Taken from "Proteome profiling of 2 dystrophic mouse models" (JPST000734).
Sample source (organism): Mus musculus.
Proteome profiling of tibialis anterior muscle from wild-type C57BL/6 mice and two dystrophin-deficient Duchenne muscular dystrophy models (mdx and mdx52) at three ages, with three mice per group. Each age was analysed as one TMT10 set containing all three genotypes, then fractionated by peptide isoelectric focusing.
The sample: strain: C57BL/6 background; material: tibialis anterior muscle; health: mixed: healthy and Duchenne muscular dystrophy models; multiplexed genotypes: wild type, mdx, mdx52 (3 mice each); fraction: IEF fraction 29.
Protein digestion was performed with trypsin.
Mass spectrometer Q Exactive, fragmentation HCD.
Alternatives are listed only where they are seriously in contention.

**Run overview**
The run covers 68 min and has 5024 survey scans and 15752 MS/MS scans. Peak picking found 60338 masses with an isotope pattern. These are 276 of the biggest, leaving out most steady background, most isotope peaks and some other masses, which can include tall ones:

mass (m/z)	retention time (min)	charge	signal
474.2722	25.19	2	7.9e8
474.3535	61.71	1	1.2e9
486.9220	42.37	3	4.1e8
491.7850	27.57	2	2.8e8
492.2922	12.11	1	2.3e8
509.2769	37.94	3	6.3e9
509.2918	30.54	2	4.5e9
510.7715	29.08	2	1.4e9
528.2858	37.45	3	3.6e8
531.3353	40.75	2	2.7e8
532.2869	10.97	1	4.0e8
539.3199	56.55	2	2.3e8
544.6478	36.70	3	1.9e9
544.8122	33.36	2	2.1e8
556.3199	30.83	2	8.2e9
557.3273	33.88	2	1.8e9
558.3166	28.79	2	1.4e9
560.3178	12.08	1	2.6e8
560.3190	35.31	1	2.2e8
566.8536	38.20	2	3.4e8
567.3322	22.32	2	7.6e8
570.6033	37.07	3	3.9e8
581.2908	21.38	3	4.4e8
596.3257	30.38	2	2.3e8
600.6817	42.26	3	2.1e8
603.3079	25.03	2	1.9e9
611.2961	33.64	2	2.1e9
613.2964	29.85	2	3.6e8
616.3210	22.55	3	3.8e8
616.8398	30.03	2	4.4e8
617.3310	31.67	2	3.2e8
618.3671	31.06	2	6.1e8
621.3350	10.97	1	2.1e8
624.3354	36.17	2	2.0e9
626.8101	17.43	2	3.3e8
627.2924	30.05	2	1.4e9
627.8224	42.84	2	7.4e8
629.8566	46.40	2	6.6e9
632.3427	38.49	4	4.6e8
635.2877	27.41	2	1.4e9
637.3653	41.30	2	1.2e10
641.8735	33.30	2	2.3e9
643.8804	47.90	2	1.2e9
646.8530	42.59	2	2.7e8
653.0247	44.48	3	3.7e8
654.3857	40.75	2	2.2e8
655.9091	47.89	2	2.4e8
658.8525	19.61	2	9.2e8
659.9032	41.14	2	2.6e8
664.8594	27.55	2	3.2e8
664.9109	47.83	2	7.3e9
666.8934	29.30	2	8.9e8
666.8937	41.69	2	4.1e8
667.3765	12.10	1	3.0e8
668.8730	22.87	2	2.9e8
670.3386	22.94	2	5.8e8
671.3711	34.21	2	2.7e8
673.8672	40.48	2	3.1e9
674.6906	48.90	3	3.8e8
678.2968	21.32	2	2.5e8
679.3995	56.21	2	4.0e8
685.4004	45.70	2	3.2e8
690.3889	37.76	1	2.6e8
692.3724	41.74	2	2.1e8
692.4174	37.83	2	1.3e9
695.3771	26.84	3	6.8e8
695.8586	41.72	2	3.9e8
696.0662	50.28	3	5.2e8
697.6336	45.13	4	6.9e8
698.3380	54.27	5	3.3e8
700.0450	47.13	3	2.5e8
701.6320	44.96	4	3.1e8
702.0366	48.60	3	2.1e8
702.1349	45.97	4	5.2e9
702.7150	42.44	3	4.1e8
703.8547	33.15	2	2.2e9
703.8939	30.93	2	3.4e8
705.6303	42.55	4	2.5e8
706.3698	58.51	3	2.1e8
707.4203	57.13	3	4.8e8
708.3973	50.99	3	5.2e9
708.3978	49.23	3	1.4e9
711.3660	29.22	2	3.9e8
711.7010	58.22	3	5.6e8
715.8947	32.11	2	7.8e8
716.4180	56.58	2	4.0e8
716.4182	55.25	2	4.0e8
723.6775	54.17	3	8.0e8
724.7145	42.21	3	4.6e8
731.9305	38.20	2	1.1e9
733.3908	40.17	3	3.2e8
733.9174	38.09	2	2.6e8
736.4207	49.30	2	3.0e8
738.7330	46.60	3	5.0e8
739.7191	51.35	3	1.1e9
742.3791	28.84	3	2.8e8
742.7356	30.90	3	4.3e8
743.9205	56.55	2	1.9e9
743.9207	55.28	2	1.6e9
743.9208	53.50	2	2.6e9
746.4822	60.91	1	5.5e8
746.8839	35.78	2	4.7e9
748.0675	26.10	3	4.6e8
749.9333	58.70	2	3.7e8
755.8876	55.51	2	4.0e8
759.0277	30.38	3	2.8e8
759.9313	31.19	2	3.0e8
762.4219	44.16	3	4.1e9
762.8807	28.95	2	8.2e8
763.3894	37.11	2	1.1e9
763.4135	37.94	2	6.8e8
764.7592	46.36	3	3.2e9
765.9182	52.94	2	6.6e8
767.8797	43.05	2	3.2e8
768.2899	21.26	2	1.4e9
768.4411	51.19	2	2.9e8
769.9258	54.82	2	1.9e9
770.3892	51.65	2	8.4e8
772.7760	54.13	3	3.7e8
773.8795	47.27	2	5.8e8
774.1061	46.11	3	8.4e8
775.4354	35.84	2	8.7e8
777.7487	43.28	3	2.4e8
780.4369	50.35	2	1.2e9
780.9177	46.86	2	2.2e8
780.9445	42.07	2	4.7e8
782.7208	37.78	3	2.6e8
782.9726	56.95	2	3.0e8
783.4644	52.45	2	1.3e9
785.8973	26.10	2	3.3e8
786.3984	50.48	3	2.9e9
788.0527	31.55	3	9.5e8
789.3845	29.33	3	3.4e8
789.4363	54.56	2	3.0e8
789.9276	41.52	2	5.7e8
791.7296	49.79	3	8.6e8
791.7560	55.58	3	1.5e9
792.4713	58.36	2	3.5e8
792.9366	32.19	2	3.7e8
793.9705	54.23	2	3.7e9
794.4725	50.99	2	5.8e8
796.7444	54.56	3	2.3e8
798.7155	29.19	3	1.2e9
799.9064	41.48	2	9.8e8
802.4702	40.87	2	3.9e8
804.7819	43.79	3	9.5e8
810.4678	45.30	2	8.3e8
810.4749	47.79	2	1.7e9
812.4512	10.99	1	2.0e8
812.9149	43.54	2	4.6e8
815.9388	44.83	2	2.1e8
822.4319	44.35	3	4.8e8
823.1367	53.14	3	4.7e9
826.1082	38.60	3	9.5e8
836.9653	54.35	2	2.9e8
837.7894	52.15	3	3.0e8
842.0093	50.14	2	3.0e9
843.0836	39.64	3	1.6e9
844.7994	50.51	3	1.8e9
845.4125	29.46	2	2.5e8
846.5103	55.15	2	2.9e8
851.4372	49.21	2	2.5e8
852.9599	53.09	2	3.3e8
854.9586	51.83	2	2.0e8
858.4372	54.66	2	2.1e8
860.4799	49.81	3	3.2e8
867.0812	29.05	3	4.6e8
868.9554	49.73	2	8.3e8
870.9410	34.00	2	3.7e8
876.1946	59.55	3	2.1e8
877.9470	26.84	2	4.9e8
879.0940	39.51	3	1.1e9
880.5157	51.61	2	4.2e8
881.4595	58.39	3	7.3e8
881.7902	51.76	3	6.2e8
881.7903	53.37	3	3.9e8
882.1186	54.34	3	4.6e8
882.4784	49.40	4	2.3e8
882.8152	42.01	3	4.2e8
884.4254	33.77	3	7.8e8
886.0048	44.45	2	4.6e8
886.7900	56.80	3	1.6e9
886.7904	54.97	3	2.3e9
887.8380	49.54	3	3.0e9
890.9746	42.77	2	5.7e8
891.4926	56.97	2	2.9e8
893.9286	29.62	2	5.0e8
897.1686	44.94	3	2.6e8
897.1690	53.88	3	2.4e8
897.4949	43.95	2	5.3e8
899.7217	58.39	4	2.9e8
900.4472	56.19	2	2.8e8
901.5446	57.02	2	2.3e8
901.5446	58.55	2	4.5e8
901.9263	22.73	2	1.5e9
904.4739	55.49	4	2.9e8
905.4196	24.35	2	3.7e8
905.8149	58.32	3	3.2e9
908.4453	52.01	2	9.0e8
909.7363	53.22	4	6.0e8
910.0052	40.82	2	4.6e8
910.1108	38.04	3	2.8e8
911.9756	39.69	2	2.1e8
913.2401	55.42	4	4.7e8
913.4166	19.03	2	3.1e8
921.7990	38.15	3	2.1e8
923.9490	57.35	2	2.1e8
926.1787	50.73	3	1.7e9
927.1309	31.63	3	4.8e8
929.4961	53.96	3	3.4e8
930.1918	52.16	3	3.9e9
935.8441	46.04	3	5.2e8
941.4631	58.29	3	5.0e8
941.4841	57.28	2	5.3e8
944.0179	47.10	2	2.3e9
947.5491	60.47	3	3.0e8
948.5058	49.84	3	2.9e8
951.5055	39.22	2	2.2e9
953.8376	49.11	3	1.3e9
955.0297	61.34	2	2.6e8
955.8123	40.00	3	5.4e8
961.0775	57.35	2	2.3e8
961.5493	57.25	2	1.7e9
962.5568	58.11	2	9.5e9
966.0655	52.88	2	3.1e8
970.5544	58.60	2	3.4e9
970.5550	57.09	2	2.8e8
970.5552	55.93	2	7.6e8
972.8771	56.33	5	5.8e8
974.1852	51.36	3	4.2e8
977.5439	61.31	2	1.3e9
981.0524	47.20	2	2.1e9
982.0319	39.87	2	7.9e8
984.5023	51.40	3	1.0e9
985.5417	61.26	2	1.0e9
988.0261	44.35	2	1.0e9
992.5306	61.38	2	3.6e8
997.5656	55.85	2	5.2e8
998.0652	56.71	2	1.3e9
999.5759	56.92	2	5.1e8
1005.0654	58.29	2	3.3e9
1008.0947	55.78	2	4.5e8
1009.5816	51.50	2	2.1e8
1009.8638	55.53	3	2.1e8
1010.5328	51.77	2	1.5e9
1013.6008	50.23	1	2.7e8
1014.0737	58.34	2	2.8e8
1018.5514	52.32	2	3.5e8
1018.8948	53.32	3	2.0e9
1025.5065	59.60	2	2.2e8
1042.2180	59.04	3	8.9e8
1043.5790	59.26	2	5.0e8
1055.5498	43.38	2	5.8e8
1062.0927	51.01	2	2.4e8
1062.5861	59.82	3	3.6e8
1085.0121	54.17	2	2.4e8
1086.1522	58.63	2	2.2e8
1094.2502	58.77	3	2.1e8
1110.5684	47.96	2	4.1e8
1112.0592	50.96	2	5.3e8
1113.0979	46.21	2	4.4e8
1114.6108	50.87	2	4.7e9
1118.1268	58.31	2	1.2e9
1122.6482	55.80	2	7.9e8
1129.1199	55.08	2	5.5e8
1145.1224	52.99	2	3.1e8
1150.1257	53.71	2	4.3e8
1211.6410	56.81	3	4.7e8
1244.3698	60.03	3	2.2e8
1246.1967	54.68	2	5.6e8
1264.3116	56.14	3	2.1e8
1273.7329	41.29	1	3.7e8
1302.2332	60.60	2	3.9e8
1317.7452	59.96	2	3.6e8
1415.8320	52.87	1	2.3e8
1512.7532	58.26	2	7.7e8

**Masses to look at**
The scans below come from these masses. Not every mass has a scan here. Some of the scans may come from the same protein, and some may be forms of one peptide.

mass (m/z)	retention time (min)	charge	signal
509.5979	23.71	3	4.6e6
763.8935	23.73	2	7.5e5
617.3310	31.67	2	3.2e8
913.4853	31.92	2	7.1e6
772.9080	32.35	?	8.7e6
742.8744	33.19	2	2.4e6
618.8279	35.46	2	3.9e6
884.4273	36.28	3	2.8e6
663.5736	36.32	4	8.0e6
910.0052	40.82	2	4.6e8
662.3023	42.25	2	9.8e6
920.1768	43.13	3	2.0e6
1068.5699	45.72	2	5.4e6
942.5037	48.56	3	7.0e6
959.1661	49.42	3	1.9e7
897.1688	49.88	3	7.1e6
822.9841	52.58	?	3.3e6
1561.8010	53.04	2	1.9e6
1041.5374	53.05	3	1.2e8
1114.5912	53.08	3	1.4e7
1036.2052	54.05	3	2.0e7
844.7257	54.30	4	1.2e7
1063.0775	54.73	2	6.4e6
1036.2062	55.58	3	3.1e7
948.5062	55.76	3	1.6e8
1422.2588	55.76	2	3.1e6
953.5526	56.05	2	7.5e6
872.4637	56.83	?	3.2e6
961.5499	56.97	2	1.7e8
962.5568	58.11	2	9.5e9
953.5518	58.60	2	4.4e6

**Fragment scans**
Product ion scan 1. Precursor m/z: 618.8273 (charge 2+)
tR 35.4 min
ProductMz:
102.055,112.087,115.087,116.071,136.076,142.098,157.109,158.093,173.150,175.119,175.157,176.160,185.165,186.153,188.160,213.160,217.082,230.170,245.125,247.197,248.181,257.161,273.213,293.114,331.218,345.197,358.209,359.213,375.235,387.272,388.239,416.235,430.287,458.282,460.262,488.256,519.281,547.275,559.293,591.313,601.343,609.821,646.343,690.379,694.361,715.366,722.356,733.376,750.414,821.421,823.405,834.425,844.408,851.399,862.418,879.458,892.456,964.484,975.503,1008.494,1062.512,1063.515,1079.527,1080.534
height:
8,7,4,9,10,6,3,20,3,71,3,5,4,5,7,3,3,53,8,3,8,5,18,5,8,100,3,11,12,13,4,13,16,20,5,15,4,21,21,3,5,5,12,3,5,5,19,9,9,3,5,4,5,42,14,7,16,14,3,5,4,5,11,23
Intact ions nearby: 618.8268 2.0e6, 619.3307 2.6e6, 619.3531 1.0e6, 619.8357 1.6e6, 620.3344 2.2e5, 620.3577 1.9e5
Rank 1: [+229.1629]-DAMVSQ[+0.9840]LSR
Estimated confidence: confident, 99%
Protein: Myosin-4 (Myh4, Q5SX39)
Marked peaks: 112.087 -> immonium R-17, 157.109 -> y1-18, 158.093 -> y1-17, 175.119 -> y1, 217.082 -> internal SQ[+0.9840], 230.170 -> intact tag, 245.125 -> y2-17, 345.197 -> b1, 358.209 -> y3-17, 375.235 -> y3, 388.239 -> a2, 416.235 -> b2, 519.281 -> a3, 547.275 -> b3, 591.313 -> y5, 609.821 -> precursor-18(2+), 646.343 -> b4, 690.379 -> y6, 715.366 -> b5-18, 733.376 -> b5, 821.421 -> y7, 834.425 -> a6, 844.408 -> b6-18, 862.418 -> b6, 892.456 -> y8, 975.503 -> b7

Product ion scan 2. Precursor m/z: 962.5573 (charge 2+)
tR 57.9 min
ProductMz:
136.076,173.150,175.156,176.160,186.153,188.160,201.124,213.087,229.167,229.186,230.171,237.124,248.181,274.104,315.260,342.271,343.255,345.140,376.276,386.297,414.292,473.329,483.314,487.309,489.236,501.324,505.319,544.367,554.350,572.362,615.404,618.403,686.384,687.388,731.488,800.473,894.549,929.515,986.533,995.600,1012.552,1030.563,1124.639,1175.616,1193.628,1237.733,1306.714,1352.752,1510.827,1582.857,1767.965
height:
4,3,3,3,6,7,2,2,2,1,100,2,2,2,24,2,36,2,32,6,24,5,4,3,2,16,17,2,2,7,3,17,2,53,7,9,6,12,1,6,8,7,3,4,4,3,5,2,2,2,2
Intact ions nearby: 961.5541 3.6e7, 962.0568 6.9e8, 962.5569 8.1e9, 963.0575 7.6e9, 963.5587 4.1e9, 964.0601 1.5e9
Rank 1: [+229.1629]-LASADIETYLLEK[+229.1629]
Estimated confidence: confident, 99%
Protein: Myosin-4 (Myh4, Q5SX39) (or a close relative)
Marked peaks: 136.076 -> immonium Y, 230.171 -> intact tag, 274.104 -> internal SAD, 315.260 -> a1, 343.255 -> b1, 345.140 -> internal ASAD, 376.276 -> y1, 386.297 -> a2, 414.292 -> b2, 473.329 -> a3, 483.314 -> b3-18, 487.309 -> y2-18, 501.324 -> b3, 505.319 -> y2, 544.367 -> a4, 554.350 -> b4-18, 572.362 -> b4, 618.403 -> y3, 687.388 -> b5, 731.488 -> y4, 800.473 -> b6, 894.549 -> y5, 929.515 -> b7, 995.600 -> y6, 1012.552 -> b8-18, 1030.563 -> b8, 1124.639 -> y7, 1175.616 -> b9-18, 1193.628 -> b9, 1237.733 -> y8, 1306.714 -> b10, 1352.752 -> y9, 1510.827 -> y11

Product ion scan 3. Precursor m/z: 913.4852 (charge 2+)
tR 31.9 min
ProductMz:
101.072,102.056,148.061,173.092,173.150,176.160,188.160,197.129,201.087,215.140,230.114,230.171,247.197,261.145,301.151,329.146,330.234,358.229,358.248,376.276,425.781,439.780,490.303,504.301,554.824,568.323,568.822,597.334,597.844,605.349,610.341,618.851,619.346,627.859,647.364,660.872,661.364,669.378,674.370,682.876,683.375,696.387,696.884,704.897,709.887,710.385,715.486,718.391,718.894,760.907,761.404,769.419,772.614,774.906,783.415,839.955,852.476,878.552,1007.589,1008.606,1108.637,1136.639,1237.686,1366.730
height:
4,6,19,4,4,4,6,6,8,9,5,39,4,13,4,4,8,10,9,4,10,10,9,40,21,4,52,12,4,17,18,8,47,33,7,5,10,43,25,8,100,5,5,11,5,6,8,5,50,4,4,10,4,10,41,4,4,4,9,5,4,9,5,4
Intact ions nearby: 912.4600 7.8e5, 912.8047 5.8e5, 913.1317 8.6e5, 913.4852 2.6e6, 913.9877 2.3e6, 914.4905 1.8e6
Rank 1: [+229.1629]-QK[+229.1629]YEETQAELE
Estimated confidence: confident, 99%
Protein: Myosin-4 (Myh4, Q5SX39) (or a close relative)
Marked peaks: 101.072 -> immonium Q, 102.056 -> immonium E, 148.061 -> y1, 173.092 -> internal AE-28, 201.087 -> internal AE, 230.114 -> internal TQ, 230.171 -> intact tag, 261.145 -> y2, 301.151 -> internal TQA, 329.146 -> internal QAE, 330.234 -> a1, 358.229 -> b1, 568.822 -> b5(2+), 610.341 -> b6-18(2+), 619.346 -> b6(2+), 674.370 -> b7-18(2+), 683.375 -> b7(2+), 709.887 -> b8-18(2+), 710.385 -> b8-17(2+), 715.486 -> b2, 718.894 -> b8(2+), 774.906 -> b9-17(2+), 783.415 -> b9(2+), 839.955 -> b10(2+), 878.552 -> b3, 1007.589 -> b4, 1108.637 -> a5, 1136.639 -> b5, 1237.686 -> b6

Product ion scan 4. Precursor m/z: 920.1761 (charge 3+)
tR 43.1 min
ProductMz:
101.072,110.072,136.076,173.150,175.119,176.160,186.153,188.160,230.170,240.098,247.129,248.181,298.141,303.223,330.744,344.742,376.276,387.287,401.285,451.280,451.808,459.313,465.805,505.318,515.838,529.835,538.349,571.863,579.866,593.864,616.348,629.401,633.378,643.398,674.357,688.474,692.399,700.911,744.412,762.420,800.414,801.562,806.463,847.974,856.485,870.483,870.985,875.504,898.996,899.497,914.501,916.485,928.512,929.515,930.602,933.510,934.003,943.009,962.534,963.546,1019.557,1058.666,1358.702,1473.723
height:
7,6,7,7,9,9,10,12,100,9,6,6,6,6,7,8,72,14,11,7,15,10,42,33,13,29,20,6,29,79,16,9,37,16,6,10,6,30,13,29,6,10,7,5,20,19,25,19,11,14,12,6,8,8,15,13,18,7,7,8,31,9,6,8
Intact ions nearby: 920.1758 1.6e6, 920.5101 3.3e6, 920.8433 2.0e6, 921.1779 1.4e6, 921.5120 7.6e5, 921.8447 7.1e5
Rank 1: [+229.1629]-TK[+229.1629]LEQQVDD[-18.0106]LEGSLEQEK[+229.1629]
Estimated confidence: leaning, 75%
Next best: [+229.1629]-TK[+229.1629]LEQQVDDLE[-18.0106]GSLEQEK[+229.1629] [doubtful, 15%]
Protein: Myosin-4 (Myh4, Q5SX39) (or a close relative)
Marked peaks, assuming the first: 101.072 -> immonium Q, 230.170 -> intact tag, 303.223 -> a1, 344.742 -> b2(2+), 376.276 -> y1, 401.285 -> b3(2+), 465.805 -> b4(2+), 505.318 -> y2, 529.835 -> b5(2+), 593.864 -> b6(2+), 616.348 -> y3-17, 633.378 -> y3, 643.398 -> b7(2+), 688.474 -> b2, 692.399 -> b8-17(2+), 700.911 -> b8(2+), 744.412 -> y4-18, 762.420 -> y4, 801.562 -> b3, 870.483 -> b11(2+), 870.985 -> b11(2+) M+1, 875.504 -> y5, 898.996 -> b12(2+), 899.497 -> b12(2+) M+1, 914.501 -> precursor-17(3+), 930.602 -> b4, 933.510 -> b13-18(2+), 934.003 -> b13-17(2+), 962.534 -> y6, 963.546 -> y6 M+1, 1019.557 -> y7, 1058.666 -> b5, 1358.702 -> y10, 1473.723 -> y11

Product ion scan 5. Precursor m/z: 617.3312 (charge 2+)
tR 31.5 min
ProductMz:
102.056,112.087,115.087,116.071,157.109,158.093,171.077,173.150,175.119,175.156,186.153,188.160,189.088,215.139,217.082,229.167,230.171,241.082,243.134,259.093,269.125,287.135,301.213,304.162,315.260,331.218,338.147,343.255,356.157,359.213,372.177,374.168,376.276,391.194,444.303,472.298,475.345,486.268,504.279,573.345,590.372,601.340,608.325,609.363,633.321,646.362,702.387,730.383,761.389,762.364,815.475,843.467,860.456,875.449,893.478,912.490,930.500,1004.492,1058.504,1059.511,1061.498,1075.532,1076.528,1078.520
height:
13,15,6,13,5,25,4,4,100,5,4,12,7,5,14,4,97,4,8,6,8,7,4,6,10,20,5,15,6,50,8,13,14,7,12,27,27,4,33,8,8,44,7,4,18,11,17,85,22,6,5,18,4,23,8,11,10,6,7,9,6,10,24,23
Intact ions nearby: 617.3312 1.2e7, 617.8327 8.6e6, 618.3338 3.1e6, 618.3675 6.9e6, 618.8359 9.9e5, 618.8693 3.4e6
Rank 1: [+229.1629]-ELEEISER
Estimated confidence: tentative, 50%
Next best: [+229.1629]-ELEELSER [tentative, 50%]
Protein: Myosin-4 (Myh4, Q5SX39) (or a close relative)
Marked peaks, assuming the first: 102.056 -> immonium E, 112.087 -> immonium R-17, 157.109 -> y1-18, 158.093 -> y1-17, 175.119 -> y1, 189.088 -> internal SE-28, 215.139 -> internal LE-28, 217.082 -> internal SE, 230.171 -> intact tag, 241.082 -> internal EE-18, 243.134 -> internal LE, 259.093 -> internal EE, 287.135 -> y2-17, 304.162 -> y2, 331.218 -> a1, 359.213 -> b1, 372.177 -> internal LEE, 374.168 -> y3-17, 391.194 -> y3, 444.303 -> a2, 472.298 -> b2, 486.268 -> y4-18, 504.279 -> y4, 573.345 -> a3, 601.340 -> b3, 608.325 -> precursor-18(2+), 633.321 -> y5, 702.387 -> a4, 730.383 -> b4, 762.364 -> y6, 815.475 -> a5, 843.467 -> b5, 875.449 -> y7, 912.490 -> b6-18, 930.500 -> b6

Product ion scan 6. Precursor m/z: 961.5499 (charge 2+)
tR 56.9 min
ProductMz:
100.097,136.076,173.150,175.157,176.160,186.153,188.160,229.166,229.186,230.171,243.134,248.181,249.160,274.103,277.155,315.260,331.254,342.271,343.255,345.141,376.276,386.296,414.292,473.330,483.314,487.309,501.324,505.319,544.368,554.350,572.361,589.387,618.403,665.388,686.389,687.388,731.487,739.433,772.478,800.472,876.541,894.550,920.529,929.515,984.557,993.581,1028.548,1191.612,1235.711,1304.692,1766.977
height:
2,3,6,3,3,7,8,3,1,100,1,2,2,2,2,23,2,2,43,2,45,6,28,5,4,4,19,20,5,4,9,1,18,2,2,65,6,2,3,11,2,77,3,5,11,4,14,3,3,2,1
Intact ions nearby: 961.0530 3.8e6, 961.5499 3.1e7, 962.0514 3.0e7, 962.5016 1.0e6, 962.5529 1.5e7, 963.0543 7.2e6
Rank 1: none found

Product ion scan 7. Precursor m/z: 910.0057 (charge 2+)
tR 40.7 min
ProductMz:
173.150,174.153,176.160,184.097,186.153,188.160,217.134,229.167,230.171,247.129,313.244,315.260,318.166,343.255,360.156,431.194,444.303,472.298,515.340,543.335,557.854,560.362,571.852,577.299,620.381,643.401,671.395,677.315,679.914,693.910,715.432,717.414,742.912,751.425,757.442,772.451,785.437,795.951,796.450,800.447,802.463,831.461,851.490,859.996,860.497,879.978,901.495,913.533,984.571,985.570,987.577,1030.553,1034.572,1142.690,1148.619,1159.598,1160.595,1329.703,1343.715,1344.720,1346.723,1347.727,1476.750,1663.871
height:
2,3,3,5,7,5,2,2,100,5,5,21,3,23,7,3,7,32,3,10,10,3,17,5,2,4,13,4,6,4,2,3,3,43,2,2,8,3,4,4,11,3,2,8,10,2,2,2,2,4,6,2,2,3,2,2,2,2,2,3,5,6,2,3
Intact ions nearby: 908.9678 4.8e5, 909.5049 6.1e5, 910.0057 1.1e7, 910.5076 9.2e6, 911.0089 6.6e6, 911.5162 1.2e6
Rank 1: [+229.1629]-IEAQNK[+100.0160]PFDAK[+229.1629]
Estimated confidence: tentative, 45%
Protein: Myosin-4 (Myh4, Q5SX39) (or a close relative), if the peptide is right
Marked peaks: 230.171 -> intact tag, 315.260 -> a1, 343.255 -> b1, 360.156 -> internal PFD, 431.194 -> internal PFDA, 444.303 -> a2, 472.298 -> b2, 515.340 -> a3, 543.335 -> b3, 643.401 -> a4, 671.395 -> b4, 757.442 -> a5, 785.437 -> b5, 901.495 -> precursor-17(2+), 1034.572 -> y6, 1148.619 -> y7, 1329.703 -> y9-18, 1476.750 -> y10

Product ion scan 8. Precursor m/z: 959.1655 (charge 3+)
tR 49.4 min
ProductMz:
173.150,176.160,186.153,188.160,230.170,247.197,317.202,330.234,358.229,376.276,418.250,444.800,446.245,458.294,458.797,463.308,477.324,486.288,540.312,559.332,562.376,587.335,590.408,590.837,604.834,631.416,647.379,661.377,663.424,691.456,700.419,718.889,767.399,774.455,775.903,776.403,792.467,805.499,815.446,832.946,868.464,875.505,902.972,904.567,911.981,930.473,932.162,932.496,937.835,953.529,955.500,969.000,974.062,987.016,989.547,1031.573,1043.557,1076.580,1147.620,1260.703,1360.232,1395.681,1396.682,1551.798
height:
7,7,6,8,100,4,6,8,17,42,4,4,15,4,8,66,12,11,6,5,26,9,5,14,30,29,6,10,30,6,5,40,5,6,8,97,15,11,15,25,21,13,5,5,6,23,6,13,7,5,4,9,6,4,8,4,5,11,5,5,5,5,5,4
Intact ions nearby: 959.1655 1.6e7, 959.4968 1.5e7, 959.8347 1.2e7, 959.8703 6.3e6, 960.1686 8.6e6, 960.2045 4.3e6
Rank 1: [+229.1629]-SELK[+229.1629]M[+31.9898]EIDDLASNM[+15.9949]ETVSK[+229.1629]
Estimated confidence: fairly confident, 90%
Protein: Myosin-4 (Myh4, Q5SX39)
Marked peaks: 230.170 -> intact tag, 317.202 -> b1, 376.276 -> y1, 418.250 -> a2, 446.245 -> b2, 458.797 -> b4(2+), 463.308 -> y2, 540.312 -> b5(2+), 559.332 -> b3, 562.376 -> y3, 604.834 -> b6(2+), 661.377 -> b7(2+), 663.424 -> y4, 718.889 -> b8(2+), 767.399 -> b9-18(2+), 774.455 -> y5-18, 776.403 -> b9(2+), 792.467 -> y5, 832.946 -> b10(2+), 868.464 -> b11(2+), 875.505 -> y6-64, 902.972 -> b12-18(2+), 911.981 -> b12(2+), 937.835 -> precursor-64(3+), 969.000 -> b13(2+), 989.547 -> y7-64, 1076.580 -> y8-64, 1147.620 -> y9-64, 1260.703 -> y10-64, 1551.798 -> b9

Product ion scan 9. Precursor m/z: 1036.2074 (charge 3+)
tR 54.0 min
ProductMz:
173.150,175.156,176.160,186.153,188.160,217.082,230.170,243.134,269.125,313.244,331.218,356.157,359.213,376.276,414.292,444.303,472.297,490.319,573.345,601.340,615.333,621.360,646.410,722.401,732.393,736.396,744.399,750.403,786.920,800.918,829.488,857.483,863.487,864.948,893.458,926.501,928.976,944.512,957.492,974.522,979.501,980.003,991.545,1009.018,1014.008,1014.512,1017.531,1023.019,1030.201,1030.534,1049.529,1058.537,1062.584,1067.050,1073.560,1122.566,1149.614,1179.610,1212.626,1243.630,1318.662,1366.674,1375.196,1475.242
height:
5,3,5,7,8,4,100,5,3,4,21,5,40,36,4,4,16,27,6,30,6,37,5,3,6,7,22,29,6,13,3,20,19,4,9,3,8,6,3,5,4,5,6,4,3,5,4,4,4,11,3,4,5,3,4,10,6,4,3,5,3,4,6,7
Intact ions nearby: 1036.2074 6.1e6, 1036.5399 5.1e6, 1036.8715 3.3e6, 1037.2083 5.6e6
Rank 1: [+229.1629]-ELEE[+14.0157]ISERLEEAGGATSAQIEMNK[+229.1629]
Estimated confidence: fairly confident, 90%
Protein: Myosin-4 (Myh4, Q5SX39) (or a close relative)
Marked peaks: 217.082 -> internal SE, 230.170 -> intact tag, 243.134 -> internal LE, 331.218 -> a1, 359.213 -> b1, 376.276 -> y1, 444.303 -> a2, 472.297 -> b2, 490.319 -> y2, 573.345 -> a3, 601.340 -> b3, 615.333 -> b8(2+), 621.360 -> y3, 732.393 -> y4-18, 736.396 -> b10(2+), 744.399 -> b4, 750.403 -> y4, 800.918 -> b11(2+), 829.488 -> a5, 857.483 -> b5, 863.487 -> y5, 864.948 -> b13(2+), 893.458 -> b14(2+), 926.501 -> b6-18, 928.976 -> b15(2+), 944.512 -> b6, 974.522 -> y6-17, 979.501 -> b16(2+), 980.003 -> b16(2+) M+1, 991.545 -> y6, 1009.018 -> y17-17(2+), 1014.008 -> b17-18(2+), 1014.512 -> b17-17(2+), 1017.531 -> y17(2+), 1023.019 -> b17(2+), 1030.201 -> precursor-18(3+), 1030.534 -> precursor-17(3+), 1049.529 -> b18-18(2+), 1058.537 -> b18(2+), 1062.584 -> y7, 1073.560 -> b7, 1122.566 -> b19(2+), 1149.614 -> y8, 1212.626 -> b8-17, 1243.630 -> b21(2+)

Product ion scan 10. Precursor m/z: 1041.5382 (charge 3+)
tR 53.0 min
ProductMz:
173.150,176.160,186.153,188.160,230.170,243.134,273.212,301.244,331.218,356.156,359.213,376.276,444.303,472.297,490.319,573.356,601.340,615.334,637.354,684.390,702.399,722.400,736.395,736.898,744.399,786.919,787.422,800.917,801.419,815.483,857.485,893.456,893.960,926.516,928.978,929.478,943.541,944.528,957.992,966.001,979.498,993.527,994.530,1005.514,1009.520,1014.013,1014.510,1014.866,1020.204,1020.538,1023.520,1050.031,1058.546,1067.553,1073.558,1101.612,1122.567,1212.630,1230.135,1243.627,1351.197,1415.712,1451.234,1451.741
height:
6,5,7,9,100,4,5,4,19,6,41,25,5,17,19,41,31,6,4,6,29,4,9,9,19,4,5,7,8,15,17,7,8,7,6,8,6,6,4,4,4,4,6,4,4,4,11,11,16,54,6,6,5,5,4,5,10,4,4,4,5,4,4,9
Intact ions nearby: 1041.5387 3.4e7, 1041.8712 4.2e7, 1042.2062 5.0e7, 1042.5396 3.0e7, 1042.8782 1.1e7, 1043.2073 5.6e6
Against scan 9, this peptide measures about 15.99 Da heavier. The peaks in common include scan 9's b11(2+), b14(2+), b15(2+), b16(2+), b19(2+), b21(2+), y1 and y2. Shifted by that mass: scan 9's y3 to 637.354.
Rank 1: [+229.1629]-ELEE[+14.0157]ISERLEEAGGATSAQIEM[+15.9949]NK[+229.1629]
Estimated confidence: fairly confident, 90%
Protein: Myosin-4 (Myh4, Q5SX39) (or a close relative)
Marked peaks: 230.170 -> intact tag, 243.134 -> internal LE, 331.218 -> a1, 359.213 -> b1, 376.276 -> y1, 444.303 -> a2, 472.297 -> b2, 490.319 -> y2, 573.356 -> y3-64, 601.340 -> b3, 615.334 -> b8(2+), 637.354 -> y3, 702.399 -> y4-64, 736.395 -> b10(2+), 736.898 -> b10(2+) M+1, 744.399 -> b4, 800.917 -> b11(2+), 801.419 -> b11(2+) M+1, 815.483 -> y5-64, 857.485 -> b5, 893.456 -> b14(2+), 893.960 -> b14(2+) M+1, 928.978 -> b15(2+), 929.478 -> b15(2+) M+1, 943.541 -> y6-64, 979.498 -> b16(2+), 1014.013 -> b17-18(2+), 1014.510 -> b17-17(2+), 1020.204 -> precursor-64(3+), 1020.538 -> precursor-64(3+) M+1, 1050.031 -> b18-17(2+), 1073.558 -> b7, 1101.612 -> y8-64, 1122.567 -> b19(2+), 1212.630 -> b8-17, 1243.627 -> b21(2+), 1451.741 -> y12

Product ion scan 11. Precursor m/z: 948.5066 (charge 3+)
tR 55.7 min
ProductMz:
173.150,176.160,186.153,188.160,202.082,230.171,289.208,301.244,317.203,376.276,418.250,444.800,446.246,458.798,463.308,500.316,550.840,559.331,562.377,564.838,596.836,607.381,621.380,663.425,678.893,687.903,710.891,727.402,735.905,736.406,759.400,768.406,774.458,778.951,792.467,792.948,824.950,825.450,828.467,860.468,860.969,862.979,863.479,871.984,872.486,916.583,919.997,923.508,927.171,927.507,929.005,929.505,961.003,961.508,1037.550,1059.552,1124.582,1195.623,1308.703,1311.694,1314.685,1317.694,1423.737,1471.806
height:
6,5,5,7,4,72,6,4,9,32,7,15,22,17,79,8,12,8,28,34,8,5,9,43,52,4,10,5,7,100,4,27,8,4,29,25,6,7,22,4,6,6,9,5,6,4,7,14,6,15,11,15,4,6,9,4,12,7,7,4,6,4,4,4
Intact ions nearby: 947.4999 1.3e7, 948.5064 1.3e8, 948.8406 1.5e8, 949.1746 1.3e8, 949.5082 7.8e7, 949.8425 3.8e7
Relative to scan 8, this peptide measures about 31.98 Da lighter. The peaks in common include scan 8's b2, b3, b4(2+), y1, y2, y3, y4 and y5.
Rank 1: [+229.1629]-SELK[+229.1629]M[+15.9949]EIDDLASNMETVSK[+229.1629]
Estimated confidence: confident, 99%
Protein: Myosin-4 (Myh4, Q5SX39)
Marked peaks: 202.082 -> internal SN, 230.171 -> intact tag, 289.208 -> a1, 317.203 -> b1, 376.276 -> y1, 418.250 -> a2, 446.246 -> b2, 458.798 -> b4(2+), 463.308 -> y2, 559.331 -> b3, 562.377 -> y3, 596.836 -> b6(2+), 663.425 -> y4, 710.891 -> b8(2+), 759.400 -> b9-18(2+), 768.406 -> b9(2+), 774.458 -> y5-18, 792.467 -> y5, 824.950 -> b10(2+), 825.450 -> b10(2+) M+1, 860.468 -> b11(2+), 860.969 -> b11(2+) M+1, 916.583 -> b4, 923.508 -> y6, 927.171 -> precursor-64(3+), 927.507 -> precursor-64(3+) M+1, 961.003 -> b13(2+), 961.508 -> b13(2+) M+1, 1037.550 -> y7, 1124.582 -> y8, 1195.623 -> y9, 1308.703 -> y10, 1423.737 -> y11, 1471.806 -> b9-64

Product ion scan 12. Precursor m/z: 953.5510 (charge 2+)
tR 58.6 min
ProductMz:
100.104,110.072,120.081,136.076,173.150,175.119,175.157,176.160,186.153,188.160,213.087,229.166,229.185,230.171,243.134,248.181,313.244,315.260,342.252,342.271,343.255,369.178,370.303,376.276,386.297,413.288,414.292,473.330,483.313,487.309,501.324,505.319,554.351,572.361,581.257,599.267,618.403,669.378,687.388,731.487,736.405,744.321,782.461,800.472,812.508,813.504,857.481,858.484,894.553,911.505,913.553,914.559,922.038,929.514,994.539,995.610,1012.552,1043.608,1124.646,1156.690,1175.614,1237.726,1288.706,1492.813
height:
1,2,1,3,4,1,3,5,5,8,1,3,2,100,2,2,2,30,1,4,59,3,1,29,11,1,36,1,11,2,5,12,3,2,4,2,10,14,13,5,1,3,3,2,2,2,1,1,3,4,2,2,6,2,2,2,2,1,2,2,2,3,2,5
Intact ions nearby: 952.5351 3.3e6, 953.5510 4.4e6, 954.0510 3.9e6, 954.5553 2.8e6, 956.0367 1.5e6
Rank 1: no peptide assigned

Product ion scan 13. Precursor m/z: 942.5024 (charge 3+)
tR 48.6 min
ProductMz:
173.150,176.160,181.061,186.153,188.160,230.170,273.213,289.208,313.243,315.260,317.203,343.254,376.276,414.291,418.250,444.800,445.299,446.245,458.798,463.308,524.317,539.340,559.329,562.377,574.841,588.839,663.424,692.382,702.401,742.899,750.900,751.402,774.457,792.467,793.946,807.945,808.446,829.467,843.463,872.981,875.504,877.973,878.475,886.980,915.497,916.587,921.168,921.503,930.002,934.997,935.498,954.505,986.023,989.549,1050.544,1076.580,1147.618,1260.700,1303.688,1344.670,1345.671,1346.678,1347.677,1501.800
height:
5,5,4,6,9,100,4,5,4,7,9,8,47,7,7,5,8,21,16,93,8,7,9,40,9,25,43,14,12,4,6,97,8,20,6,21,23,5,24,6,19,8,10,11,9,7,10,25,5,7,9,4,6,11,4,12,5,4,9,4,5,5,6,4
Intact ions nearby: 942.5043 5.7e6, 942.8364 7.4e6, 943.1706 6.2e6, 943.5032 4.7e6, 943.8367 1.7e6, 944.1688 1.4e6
Rank 1: [+229.1629]-SELK[+229.1629]MEID[-18.0106]DLASNM[+15.9949]ETVSK[+229.1629]
Estimated confidence: tentative, 45%
Next best: [+229.1629]-SELK[+229.1629]MEIDD[-18.0106]LASNM[+15.9949]ETVSK[+229.1629] [tentative, 45%]
Protein: Myosin-4 (Myh4, Q5SX39)
Marked peaks, assuming the first: 230.170 -> intact tag, 289.208 -> a1, 317.203 -> b1, 376.276 -> y1, 418.250 -> a2, 445.299 -> y2-18, 446.245 -> b2, 458.798 -> b4(2+), 463.308 -> y2, 524.317 -> b5(2+), 559.329 -> b3, 562.377 -> y3, 588.839 -> b6(2+), 663.424 -> y4, 751.402 -> b9(2+), 774.457 -> y5-18, 792.467 -> y5, 807.945 -> b10(2+), 808.446 -> b10(2+) M+1, 843.463 -> b11(2+), 875.504 -> y6-64, 877.973 -> b12-18(2+), 878.475 -> b12-18(2+) M+1, 886.980 -> b12(2+), 916.587 -> b4, 921.168 -> precursor-64(3+), 921.503 -> precursor-64(3+) M+1, 934.997 -> b13-18(2+), 935.498 -> b13-18(2+) M+1, 989.549 -> y7-64, 1076.580 -> y8-64, 1147.618 -> y9-64, 1260.700 -> y10-64, 1501.800 -> b9

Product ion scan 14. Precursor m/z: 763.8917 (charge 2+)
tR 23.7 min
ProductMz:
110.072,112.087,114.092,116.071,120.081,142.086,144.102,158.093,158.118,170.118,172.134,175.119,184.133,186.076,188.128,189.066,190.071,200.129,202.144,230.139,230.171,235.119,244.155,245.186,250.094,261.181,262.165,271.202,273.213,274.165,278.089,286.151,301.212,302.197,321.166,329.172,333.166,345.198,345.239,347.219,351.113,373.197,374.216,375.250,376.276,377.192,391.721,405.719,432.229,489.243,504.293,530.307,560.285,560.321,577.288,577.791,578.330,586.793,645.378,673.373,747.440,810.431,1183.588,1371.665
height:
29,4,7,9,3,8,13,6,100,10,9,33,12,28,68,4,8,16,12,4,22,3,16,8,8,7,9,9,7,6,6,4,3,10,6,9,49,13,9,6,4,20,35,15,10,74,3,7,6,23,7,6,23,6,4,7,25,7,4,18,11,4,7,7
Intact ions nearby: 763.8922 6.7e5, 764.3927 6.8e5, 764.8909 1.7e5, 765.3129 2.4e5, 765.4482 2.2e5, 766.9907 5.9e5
Rank 1: [+229.1629]-DSQLHLDDAQR
Estimated confidence: confident, 99%
Protein: a variant or close relative of Myosin-4 (Myh4, Q5SX39)
Marked peaks: 110.072 -> immonium H, 112.087 -> immonium R-17, 158.093 -> y1-17, 175.119 -> y1, 230.171 -> intact tag, 286.151 -> y2-17, 345.198 -> b1, 374.216 -> y3, 405.719 -> b5(2+), 432.229 -> b2, 489.243 -> y4, 560.285 -> b3, 577.288 -> b8(2+), 645.378 -> a4, 673.373 -> b4, 810.431 -> b5

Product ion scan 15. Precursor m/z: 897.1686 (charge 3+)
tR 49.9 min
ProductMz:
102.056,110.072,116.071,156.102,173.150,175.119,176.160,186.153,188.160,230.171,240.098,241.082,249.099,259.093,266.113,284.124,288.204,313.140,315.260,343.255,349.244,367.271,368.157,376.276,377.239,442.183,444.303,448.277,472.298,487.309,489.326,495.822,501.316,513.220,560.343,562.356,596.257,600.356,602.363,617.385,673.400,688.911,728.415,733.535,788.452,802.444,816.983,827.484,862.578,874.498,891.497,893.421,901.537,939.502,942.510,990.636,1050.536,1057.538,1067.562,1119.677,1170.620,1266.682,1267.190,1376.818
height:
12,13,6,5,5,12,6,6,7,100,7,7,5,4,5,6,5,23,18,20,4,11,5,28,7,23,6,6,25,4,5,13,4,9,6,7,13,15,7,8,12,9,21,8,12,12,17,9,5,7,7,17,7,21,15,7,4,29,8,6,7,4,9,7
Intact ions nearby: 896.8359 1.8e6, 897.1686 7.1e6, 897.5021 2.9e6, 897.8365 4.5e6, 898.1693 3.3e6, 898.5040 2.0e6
Rank 1: [+229.1629]-LEQQVDDLE[+14.0157]GSLEQEK[+229.1629]K[+229.1629]
Estimated confidence: fairly confident, 90%
Protein: Myosin-4 (Myh4, Q5SX39) (or a close relative)
Marked peaks: 102.056 -> immonium E, 230.171 -> intact tag, 315.260 -> a1, 343.255 -> b1, 367.271 -> y2(2+), 376.276 -> y1, 444.303 -> a2, 472.298 -> b2, 487.309 -> y4-17(2+), 495.822 -> y4(2+), 560.343 -> y5(2+), 600.356 -> b3, 688.911 -> y8(2+), 728.415 -> b4, 733.535 -> y2, 816.983 -> y10(2+), 827.484 -> b5, 862.578 -> y3, 874.498 -> y11(2+), 891.497 -> precursor-17(3+), 942.510 -> b6, 990.636 -> y4, 1057.538 -> b7, 1119.677 -> y5, 1170.620 -> b8, 1376.818 -> y8

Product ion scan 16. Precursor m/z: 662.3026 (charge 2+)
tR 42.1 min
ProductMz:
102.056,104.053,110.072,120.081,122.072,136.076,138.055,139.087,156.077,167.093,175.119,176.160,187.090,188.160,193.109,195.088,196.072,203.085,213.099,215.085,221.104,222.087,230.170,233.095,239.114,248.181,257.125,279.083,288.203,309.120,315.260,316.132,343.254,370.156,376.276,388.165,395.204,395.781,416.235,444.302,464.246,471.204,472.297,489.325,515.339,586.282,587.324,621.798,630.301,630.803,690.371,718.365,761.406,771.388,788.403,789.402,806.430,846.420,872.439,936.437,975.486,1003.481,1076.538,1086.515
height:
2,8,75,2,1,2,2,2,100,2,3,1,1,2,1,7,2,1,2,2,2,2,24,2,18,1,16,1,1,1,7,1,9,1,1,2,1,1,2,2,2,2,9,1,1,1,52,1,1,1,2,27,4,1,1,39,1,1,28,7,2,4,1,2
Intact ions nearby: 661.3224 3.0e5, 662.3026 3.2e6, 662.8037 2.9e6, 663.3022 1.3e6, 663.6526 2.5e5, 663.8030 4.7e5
Rank 1: [+229.1629]-IEDMAM[+15.9949]MTH
Estimated confidence: tentative, 50%
Next best: [+229.1629]-LEDMAM[+15.9949]MTH [tentative, 50%]
Protein: Myosin-4 (Myh4, Q5SX39) (or a close relative)
Marked peaks, assuming the first: 102.056 -> immonium E, 104.053 -> immonium M, 110.072 -> immonium H, 156.077 -> y1, 203.085 -> internal MA, 215.085 -> internal MT-18, 230.170 -> intact tag, 233.095 -> internal MT, 239.114 -> y2-18, 257.125 -> y2, 279.083 -> internal M[+15.9949]M, 315.260 -> a1, 343.254 -> b1, 370.156 -> y3-18, 388.165 -> y3, 444.302 -> a2, 471.204 -> y4-64, 472.297 -> b2, 587.324 -> b3, 630.301 -> precursor-64(2+), 630.803 -> precursor-64(2+) M+1, 690.371 -> a4, 718.365 -> b4, 761.406 -> a5, 771.388 -> b5-18, 789.402 -> b5, 872.439 -> b6-64, 936.437 -> b6, 1003.481 -> b7-64

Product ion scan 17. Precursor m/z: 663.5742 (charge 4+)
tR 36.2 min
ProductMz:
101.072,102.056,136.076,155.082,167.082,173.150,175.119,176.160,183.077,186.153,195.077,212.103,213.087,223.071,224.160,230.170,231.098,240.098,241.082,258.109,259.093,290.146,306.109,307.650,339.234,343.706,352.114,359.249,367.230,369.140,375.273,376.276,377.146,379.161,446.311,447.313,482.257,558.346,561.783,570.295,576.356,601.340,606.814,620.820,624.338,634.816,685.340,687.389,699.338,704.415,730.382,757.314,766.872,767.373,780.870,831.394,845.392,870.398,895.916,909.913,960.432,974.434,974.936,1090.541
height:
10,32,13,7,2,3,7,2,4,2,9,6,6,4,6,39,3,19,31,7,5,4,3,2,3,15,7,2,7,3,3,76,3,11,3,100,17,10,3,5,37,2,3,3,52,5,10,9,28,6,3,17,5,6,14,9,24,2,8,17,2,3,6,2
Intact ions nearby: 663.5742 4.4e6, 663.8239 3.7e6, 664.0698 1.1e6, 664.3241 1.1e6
Rank 1: [+229.1629]-HDC[+57.0215]DLLREQ[+0.9840]YEEEQEAK[+229.1629]
Estimated confidence: confident, 99%
Protein: Myosin-4 (Myh4, Q5SX39) (or a close relative)
Marked peaks: 101.072 -> immonium Q, 102.056 -> immonium E, 136.076 -> immonium Y, 224.160 -> y2(2+), 230.170 -> intact tag, 231.098 -> internal EQ[+0.9840]-28, 240.098 -> internal EQ-18, 241.082 -> internal EQ[+0.9840]-18, 258.109 -> internal EQ, 259.093 -> internal EQ[+0.9840], 339.234 -> a1, 343.706 -> y4-18(2+), 359.249 -> y1-17, 367.230 -> b1, 376.276 -> y1, 379.161 -> b4(2+), 447.313 -> y2, 482.257 -> b2, 558.346 -> y3-18, 561.783 -> b7-17(2+), 570.295 -> b7(2+), 576.356 -> y3, 634.816 -> b8(2+), 687.389 -> y4-17, 699.338 -> b9(2+), 704.415 -> y4, 757.314 -> b4, 780.870 -> b10(2+), 845.392 -> b11(2+), 870.398 -> b5, 909.913 -> b12(2+), 974.434 -> b13(2+), 974.936 -> b13(2+) M+1

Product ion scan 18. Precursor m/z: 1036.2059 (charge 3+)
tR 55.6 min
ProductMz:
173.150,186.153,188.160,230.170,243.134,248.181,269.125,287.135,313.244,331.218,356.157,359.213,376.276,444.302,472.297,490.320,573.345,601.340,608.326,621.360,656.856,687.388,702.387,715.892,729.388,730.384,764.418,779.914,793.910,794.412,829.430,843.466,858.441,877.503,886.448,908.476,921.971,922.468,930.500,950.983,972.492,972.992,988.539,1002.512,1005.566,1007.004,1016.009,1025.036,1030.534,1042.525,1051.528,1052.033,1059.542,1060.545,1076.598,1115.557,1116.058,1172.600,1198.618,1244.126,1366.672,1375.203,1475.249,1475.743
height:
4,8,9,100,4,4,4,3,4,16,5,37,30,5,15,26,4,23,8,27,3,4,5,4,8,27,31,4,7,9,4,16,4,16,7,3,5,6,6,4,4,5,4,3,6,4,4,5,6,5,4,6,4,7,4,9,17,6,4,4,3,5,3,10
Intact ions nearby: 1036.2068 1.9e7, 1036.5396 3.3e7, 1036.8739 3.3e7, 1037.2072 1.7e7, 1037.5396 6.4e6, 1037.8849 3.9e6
The same precursor as scan 9, but 2 min later. A modification may sit on another residue here, which would move the fragments between the two sites. Recurring here: that scan's b1, b2, b3, y1, y2 and y3.
Rank 1: [+229.1629]-ELEEISERLEEAGGATSAQIE[+14.0157]MNK[+229.1629]
Estimated confidence: fairly confident, 90%
Protein: Myosin-4 (Myh4, Q5SX39) (or a close relative)
Marked peaks: 230.170 -> intact tag, 243.134 -> internal LE, 269.125 -> internal SAQ-18, 287.135 -> internal SAQ, 331.218 -> a1, 359.213 -> b1, 376.276 -> y1, 444.302 -> a2, 472.297 -> b2, 490.320 -> y2, 573.345 -> a3, 601.340 -> b3, 608.326 -> b8(2+), 621.360 -> y3, 702.387 -> a4, 729.388 -> b10(2+), 730.384 -> b4, 764.418 -> y4, 793.910 -> b11(2+), 794.412 -> b11(2+) M+1, 829.430 -> b12(2+), 843.466 -> b5, 877.503 -> y5, 886.448 -> b14(2+), 921.971 -> b15(2+), 922.468 -> b15(2+) M+1, 930.500 -> b6, 972.492 -> b16(2+), 972.992 -> b16(2+) M+1, 988.539 -> y6-17, 1005.566 -> y6, 1007.004 -> b17-18(2+), 1016.009 -> b17(2+), 1030.534 -> precursor-17(3+), 1042.525 -> b18-18(2+), 1051.528 -> b18(2+), 1052.033 -> b18(2+) M+1, 1059.542 -> b7, 1076.598 -> y7, 1115.557 -> b19(2+), 1116.058 -> b19(2+) M+1, 1198.618 -> b8-17

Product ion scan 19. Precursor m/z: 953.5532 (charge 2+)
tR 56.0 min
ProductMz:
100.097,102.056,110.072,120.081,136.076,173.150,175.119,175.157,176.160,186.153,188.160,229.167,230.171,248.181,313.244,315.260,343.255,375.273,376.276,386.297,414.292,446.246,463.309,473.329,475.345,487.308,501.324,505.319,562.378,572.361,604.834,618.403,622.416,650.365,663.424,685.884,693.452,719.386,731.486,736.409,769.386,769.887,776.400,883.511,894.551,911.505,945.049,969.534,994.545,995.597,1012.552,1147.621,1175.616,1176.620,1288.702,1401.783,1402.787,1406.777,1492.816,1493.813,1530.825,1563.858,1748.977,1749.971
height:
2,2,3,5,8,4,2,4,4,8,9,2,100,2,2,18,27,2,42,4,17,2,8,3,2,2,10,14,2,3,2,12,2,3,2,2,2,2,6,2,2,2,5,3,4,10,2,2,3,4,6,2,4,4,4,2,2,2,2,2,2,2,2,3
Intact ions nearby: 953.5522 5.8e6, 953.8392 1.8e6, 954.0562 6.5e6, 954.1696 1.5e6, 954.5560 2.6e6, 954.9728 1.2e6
Against scan 2, the neutral mass is about 18.01 Da lighter. Shared peaks include that scan's b3, b4, y1, y2, y3, y4, y5 and y6. Moved by the same mass: scan 2's b7 to 911.505, b8 to 1012.552, b9 to 1175.616, b10 to 1288.702, y11 to 1492.816.
Rank 1: [+229.1629]-LASAD[-18.0106]IETYLLEK[+229.1629]
Estimated confidence: leaning, 75%
Next best: [+229.1629]-LASADIE[-18.0106]TYLLEK[+229.1629] [doubtful, 10%]
Protein: Myosin-4 (Myh4, Q5SX39) (or a close relative)
Marked peaks, assuming the first: 102.056 -> immonium E, 136.076 -> immonium Y, 230.171 -> intact tag, 315.260 -> a1, 343.255 -> b1, 376.276 -> y1, 386.297 -> a2, 414.292 -> b2, 473.329 -> a3, 487.308 -> y2-18, 501.324 -> b3, 505.319 -> y2, 572.361 -> b4, 618.403 -> y3, 731.486 -> y4, 883.511 -> a7, 894.551 -> y5, 911.505 -> b7, 994.545 -> b8-18, 995.597 -> y6, 1012.552 -> b8, 1147.621 -> a9, 1175.616 -> b9, 1176.620 -> b9 M+1, 1288.702 -> b10, 1401.783 -> b11, 1402.787 -> b11 M+1, 1492.816 -> y11, 1493.813 -> y11 M+1, 1530.825 -> b12, 1563.858 -> y12

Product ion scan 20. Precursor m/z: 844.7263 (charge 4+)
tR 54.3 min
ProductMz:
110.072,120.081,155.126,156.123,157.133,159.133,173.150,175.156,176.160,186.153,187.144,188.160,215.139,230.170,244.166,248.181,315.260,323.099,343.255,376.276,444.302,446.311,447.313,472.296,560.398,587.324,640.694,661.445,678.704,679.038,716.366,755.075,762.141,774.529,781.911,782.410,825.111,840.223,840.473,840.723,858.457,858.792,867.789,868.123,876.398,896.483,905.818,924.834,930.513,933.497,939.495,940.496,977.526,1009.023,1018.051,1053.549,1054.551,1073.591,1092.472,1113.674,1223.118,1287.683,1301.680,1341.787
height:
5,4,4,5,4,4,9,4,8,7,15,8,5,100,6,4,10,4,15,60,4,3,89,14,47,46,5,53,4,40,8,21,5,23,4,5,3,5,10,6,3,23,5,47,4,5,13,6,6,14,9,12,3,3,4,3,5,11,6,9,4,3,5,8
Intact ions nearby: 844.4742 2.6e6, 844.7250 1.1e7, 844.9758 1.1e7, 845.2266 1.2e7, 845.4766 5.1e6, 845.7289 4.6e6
Rank 1: [+229.1629]-LEDEC[+57.0215]SELK[+229.1629]K[+229.1629]DIDD[-18.0106]LELTLAK[+229.1629]
Estimated confidence: leaning, 65%
Next best: [+229.1629]-LEDEC[+57.0215]SELK[+229.1629]K[+229.1629]DIDDLE[-18.0106]LTLAK[+229.1629] [doubtful, 10%]; [+229.1629]-LEDEC[+57.0215]SELK[+229.1629]K[+229.1629]DID[-18.0106]DLELTLAK[+229.1629] [doubtful, 10%]
Protein: Myosin-4 (Myh4, Q5SX39) (or a close relative)
Marked peaks, assuming the first: 187.144 -> internal LT-28, 215.139 -> internal LT, 230.170 -> intact tag, 315.260 -> a1, 343.255 -> b1, 376.276 -> y1, 444.302 -> a2, 447.313 -> y2, 472.296 -> b2, 560.398 -> y3, 587.324 -> b3, 640.694 -> b10(3+), 661.445 -> y4, 679.038 -> b11(3+), 716.366 -> b4, 755.075 -> b13(3+), 762.141 -> y14(3+), 774.529 -> y5, 781.911 -> b9(2+), 782.410 -> b9(2+) M+1, 825.111 -> b15(3+), 840.223 -> precursor-18(4+), 840.473 -> precursor-17(4+), 840.723 -> precursor-17(4+) M+1, 868.123 -> b16(3+), 876.398 -> b5, 905.818 -> b17(3+), 939.495 -> b18(3+), 1018.051 -> b11(2+), 1092.472 -> b7, 1113.674 -> y8, 1301.680 -> b16(2+), 1341.787 -> y10

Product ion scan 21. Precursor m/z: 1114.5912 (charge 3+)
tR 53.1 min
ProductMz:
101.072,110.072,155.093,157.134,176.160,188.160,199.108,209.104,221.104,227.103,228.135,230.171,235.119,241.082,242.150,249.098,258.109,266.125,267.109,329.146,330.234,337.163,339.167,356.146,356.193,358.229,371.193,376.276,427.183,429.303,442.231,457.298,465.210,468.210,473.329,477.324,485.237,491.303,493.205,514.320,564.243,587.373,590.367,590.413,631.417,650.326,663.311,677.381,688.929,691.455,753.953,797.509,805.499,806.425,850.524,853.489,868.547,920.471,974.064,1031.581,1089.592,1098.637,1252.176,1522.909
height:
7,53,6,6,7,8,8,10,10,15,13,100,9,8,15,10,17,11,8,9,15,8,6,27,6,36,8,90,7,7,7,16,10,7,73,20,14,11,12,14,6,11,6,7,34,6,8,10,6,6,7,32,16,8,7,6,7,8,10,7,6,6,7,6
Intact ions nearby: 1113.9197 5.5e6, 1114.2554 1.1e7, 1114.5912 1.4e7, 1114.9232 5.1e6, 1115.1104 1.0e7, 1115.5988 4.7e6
Rank 1: [+229.1629]-QEAHQQTLDDLQAEEDK[+229.1629]VNTLTK[+229.1629]
Estimated confidence: fairly confident, 90%
Protein: Myosin-4 (Myh4, Q5SX39) (or a close relative)
Marked peaks: 101.072 -> immonium Q, 110.072 -> immonium H, 230.171 -> intact tag, 329.146 -> internal QAE, 330.234 -> a1, 337.163 -> internal AHQ, 358.229 -> b1, 376.276 -> y1, 442.231 -> internal LQAE, 477.324 -> y2, 590.413 -> y3, 631.417 -> y7(2+), 688.929 -> y8(2+), 691.455 -> y4, 805.499 -> y5, 853.489 -> y11(2+), 974.064 -> y13(2+), 1031.581 -> y14(2+)

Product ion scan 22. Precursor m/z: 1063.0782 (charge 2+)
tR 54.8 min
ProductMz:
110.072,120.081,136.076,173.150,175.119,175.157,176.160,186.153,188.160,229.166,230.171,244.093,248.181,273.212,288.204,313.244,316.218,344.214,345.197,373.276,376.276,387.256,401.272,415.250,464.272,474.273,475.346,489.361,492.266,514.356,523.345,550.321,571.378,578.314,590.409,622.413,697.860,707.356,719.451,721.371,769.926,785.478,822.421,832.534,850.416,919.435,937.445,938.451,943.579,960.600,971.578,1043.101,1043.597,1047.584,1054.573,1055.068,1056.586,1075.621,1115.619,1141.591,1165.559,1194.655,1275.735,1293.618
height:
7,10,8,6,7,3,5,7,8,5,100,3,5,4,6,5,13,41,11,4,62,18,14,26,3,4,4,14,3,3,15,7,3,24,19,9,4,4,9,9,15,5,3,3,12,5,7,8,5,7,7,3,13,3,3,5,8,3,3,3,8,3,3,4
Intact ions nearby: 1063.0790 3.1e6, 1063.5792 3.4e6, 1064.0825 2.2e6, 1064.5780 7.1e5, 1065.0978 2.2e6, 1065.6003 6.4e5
Rank 1: [+229.1629]-NAYEE[+14.0157]SLDQLETLK[+229.1629]
Estimated confidence: tentative, 45%
Next best: [+229.1629]-NAYE[+14.0157]ESLDQLETLK[+229.1629] [tentative, 45%]
Protein: Myosin-4 (Myh4, Q5SX39) (or a close relative)
Marked peaks, assuming the first: 136.076 -> immonium Y, 230.171 -> intact tag, 244.093 -> internal DQ, 316.218 -> a1, 344.214 -> b1, 376.276 -> y1, 387.256 -> a2, 415.250 -> b2, 489.361 -> y2, 550.321 -> a3, 578.314 -> b3, 590.409 -> y3, 707.356 -> b4, 719.451 -> y4, 822.421 -> a5, 832.534 -> y5, 850.416 -> b5, 919.435 -> b6-18, 937.445 -> b6, 960.600 -> y6, 1075.621 -> y7, 1165.559 -> b8, 1275.735 -> y9, 1293.618 -> b9

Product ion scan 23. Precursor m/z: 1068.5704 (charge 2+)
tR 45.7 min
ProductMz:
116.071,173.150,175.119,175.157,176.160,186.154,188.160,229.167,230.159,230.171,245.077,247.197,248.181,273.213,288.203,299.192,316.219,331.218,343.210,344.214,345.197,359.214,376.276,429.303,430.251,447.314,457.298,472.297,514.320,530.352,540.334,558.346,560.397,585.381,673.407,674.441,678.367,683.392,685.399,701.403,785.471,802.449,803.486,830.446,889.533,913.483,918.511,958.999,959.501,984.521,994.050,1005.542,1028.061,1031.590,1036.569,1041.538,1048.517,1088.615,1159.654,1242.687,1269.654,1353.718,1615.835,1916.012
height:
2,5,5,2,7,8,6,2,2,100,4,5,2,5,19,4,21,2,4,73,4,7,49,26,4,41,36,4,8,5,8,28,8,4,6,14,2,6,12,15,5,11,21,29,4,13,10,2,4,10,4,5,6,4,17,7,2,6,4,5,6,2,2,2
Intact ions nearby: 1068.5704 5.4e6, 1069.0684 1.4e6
Rank 1: [+229.1629]-NLTE[+14.0157]EM[+15.9949]AGLDENIAK[+229.1629]
Estimated confidence: fairly confident, 90%
Protein: Myosin-4 (Myh4, Q5SX39) (or a close relative)
Marked peaks: 230.171 -> intact tag, 245.077 -> internal DE, 316.219 -> a1, 344.214 -> b1, 376.276 -> y1, 429.303 -> a2, 447.314 -> y2, 457.298 -> b2, 530.352 -> a3, 540.334 -> b3-18, 558.346 -> b3, 560.397 -> y3, 673.407 -> a4, 674.441 -> y4, 683.392 -> b4-18, 701.403 -> b4, 785.471 -> y5-18, 802.449 -> a5, 803.486 -> y5, 830.446 -> b5, 913.483 -> b6-64, 918.511 -> y6, 984.521 -> b7-64, 1031.590 -> y7, 1036.569 -> precursor-64(2+), 1041.538 -> b8-64, 1048.517 -> b7, 1088.615 -> y8, 1159.654 -> y9, 1242.687 -> y10-64, 1269.654 -> b10-64, 1615.835 -> y13-64

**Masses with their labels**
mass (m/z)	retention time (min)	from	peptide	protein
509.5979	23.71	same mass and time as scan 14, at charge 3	[+229.1629]-DSQLHLDDAQR	a variant or close relative of Myh4
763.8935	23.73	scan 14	[+229.1629]-DSQLHLDDAQR	a variant or close relative of Myh4
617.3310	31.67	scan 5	[+229.1629]-ELEEISER (I or L uncertain)	Myh4 (or a close relative)
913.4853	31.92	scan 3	[+229.1629]-QK[+229.1629]YEETQAELE	Myh4 (or a close relative)
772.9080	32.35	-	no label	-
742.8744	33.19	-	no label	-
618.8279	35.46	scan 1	[+229.1629]-DAMVSQ[+0.9840]LSR	Myh4
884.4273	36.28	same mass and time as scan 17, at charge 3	[+229.1629]-HDC[+57.0215]DLLREQ[+0.9840]YEEEQEAK[+229.1629]	Myh4 (or a close relative)
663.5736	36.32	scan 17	[+229.1629]-HDC[+57.0215]DLLREQ[+0.9840]YEEEQEAK[+229.1629]	Myh4 (or a close relative)
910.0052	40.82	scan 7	[+229.1629]-IEAQNK[+100.0160]PFDAK[+229.1629] (only a guess)	Myh4 (or a close relative), if the peptide is right
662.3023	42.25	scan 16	[+229.1629]-IEDMAM[+15.9949]MTH (I or L uncertain)	Myh4 (or a close relative)
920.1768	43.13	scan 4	[+229.1629]-TK[+229.1629]LEQQVDD[-18.0106]LEGSLEQEK[+229.1629] (site uncertain)	Myh4 (or a close relative)
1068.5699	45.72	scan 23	[+229.1629]-NLTE[+14.0157]EM[+15.9949]AGLDENIAK[+229.1629]	Myh4 (or a close relative)
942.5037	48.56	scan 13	[+229.1629]-SELK[+229.1629]MEID[-18.0106]DLASNM[+15.9949]ETVSK[+229.1629] (site uncertain)	Myh4
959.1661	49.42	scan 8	[+229.1629]-SELK[+229.1629]M[+31.9898]EIDDLASNM[+15.9949]ETVSK[+229.1629]	Myh4
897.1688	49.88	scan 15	[+229.1629]-LEQQVDDLE[+14.0157]GSLEQEK[+229.1629]K[+229.1629]	Myh4 (or a close relative)
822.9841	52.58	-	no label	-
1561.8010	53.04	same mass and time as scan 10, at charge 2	[+229.1629]-ELEE[+14.0157]ISERLEEAGGATSAQIEM[+15.9949]NK[+229.1629]	Myh4 (or a close relative)
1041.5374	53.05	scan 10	[+229.1629]-ELEE[+14.0157]ISERLEEAGGATSAQIEM[+15.9949]NK[+229.1629]	Myh4 (or a close relative)
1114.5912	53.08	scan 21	[+229.1629]-QEAHQQTLDDLQAEEDK[+229.1629]VNTLTK[+229.1629]	Myh4 (or a close relative)
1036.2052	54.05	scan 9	[+229.1629]-ELEE[+14.0157]ISERLEEAGGATSAQIEMNK[+229.1629]	Myh4 (or a close relative)
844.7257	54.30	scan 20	[+229.1629]-LEDEC[+57.0215]SELK[+229.1629]K[+229.1629]DIDD[-18.0106]LELTLAK[+229.1629] (site uncertain)	Myh4 (or a close relative)
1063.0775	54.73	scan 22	[+229.1629]-NAYEE[+14.0157]SLDQLETLK[+229.1629] (site uncertain)	Myh4 (or a close relative)
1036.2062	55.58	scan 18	[+229.1629]-ELEEISERLEEAGGATSAQIE[+14.0157]MNK[+229.1629]	Myh4 (or a close relative)
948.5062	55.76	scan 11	[+229.1629]-SELK[+229.1629]M[+15.9949]EIDDLASNMETVSK[+229.1629]	Myh4
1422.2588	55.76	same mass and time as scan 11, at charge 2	[+229.1629]-SELK[+229.1629]M[+15.9949]EIDDLASNMETVSK[+229.1629]	Myh4
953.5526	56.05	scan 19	[+229.1629]-LASAD[-18.0106]IETYLLEK[+229.1629] (site uncertain)	Myh4 (or a close relative)
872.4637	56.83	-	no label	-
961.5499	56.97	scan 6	no label	-
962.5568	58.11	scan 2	[+229.1629]-LASADIETYLLEK[+229.1629]	Myh4 (or a close relative)
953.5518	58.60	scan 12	no label	-

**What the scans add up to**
- Scans 1, 2, 3, 4, 5, 8, 9, 10, 11, 13, 14, 15, 16, 17, 18, 19, 20, 21, 22 and 23: 15 peptides of Myosin-4 (Myh4, Q5SX39) or of its close relatives. Scan 7 may belong here too.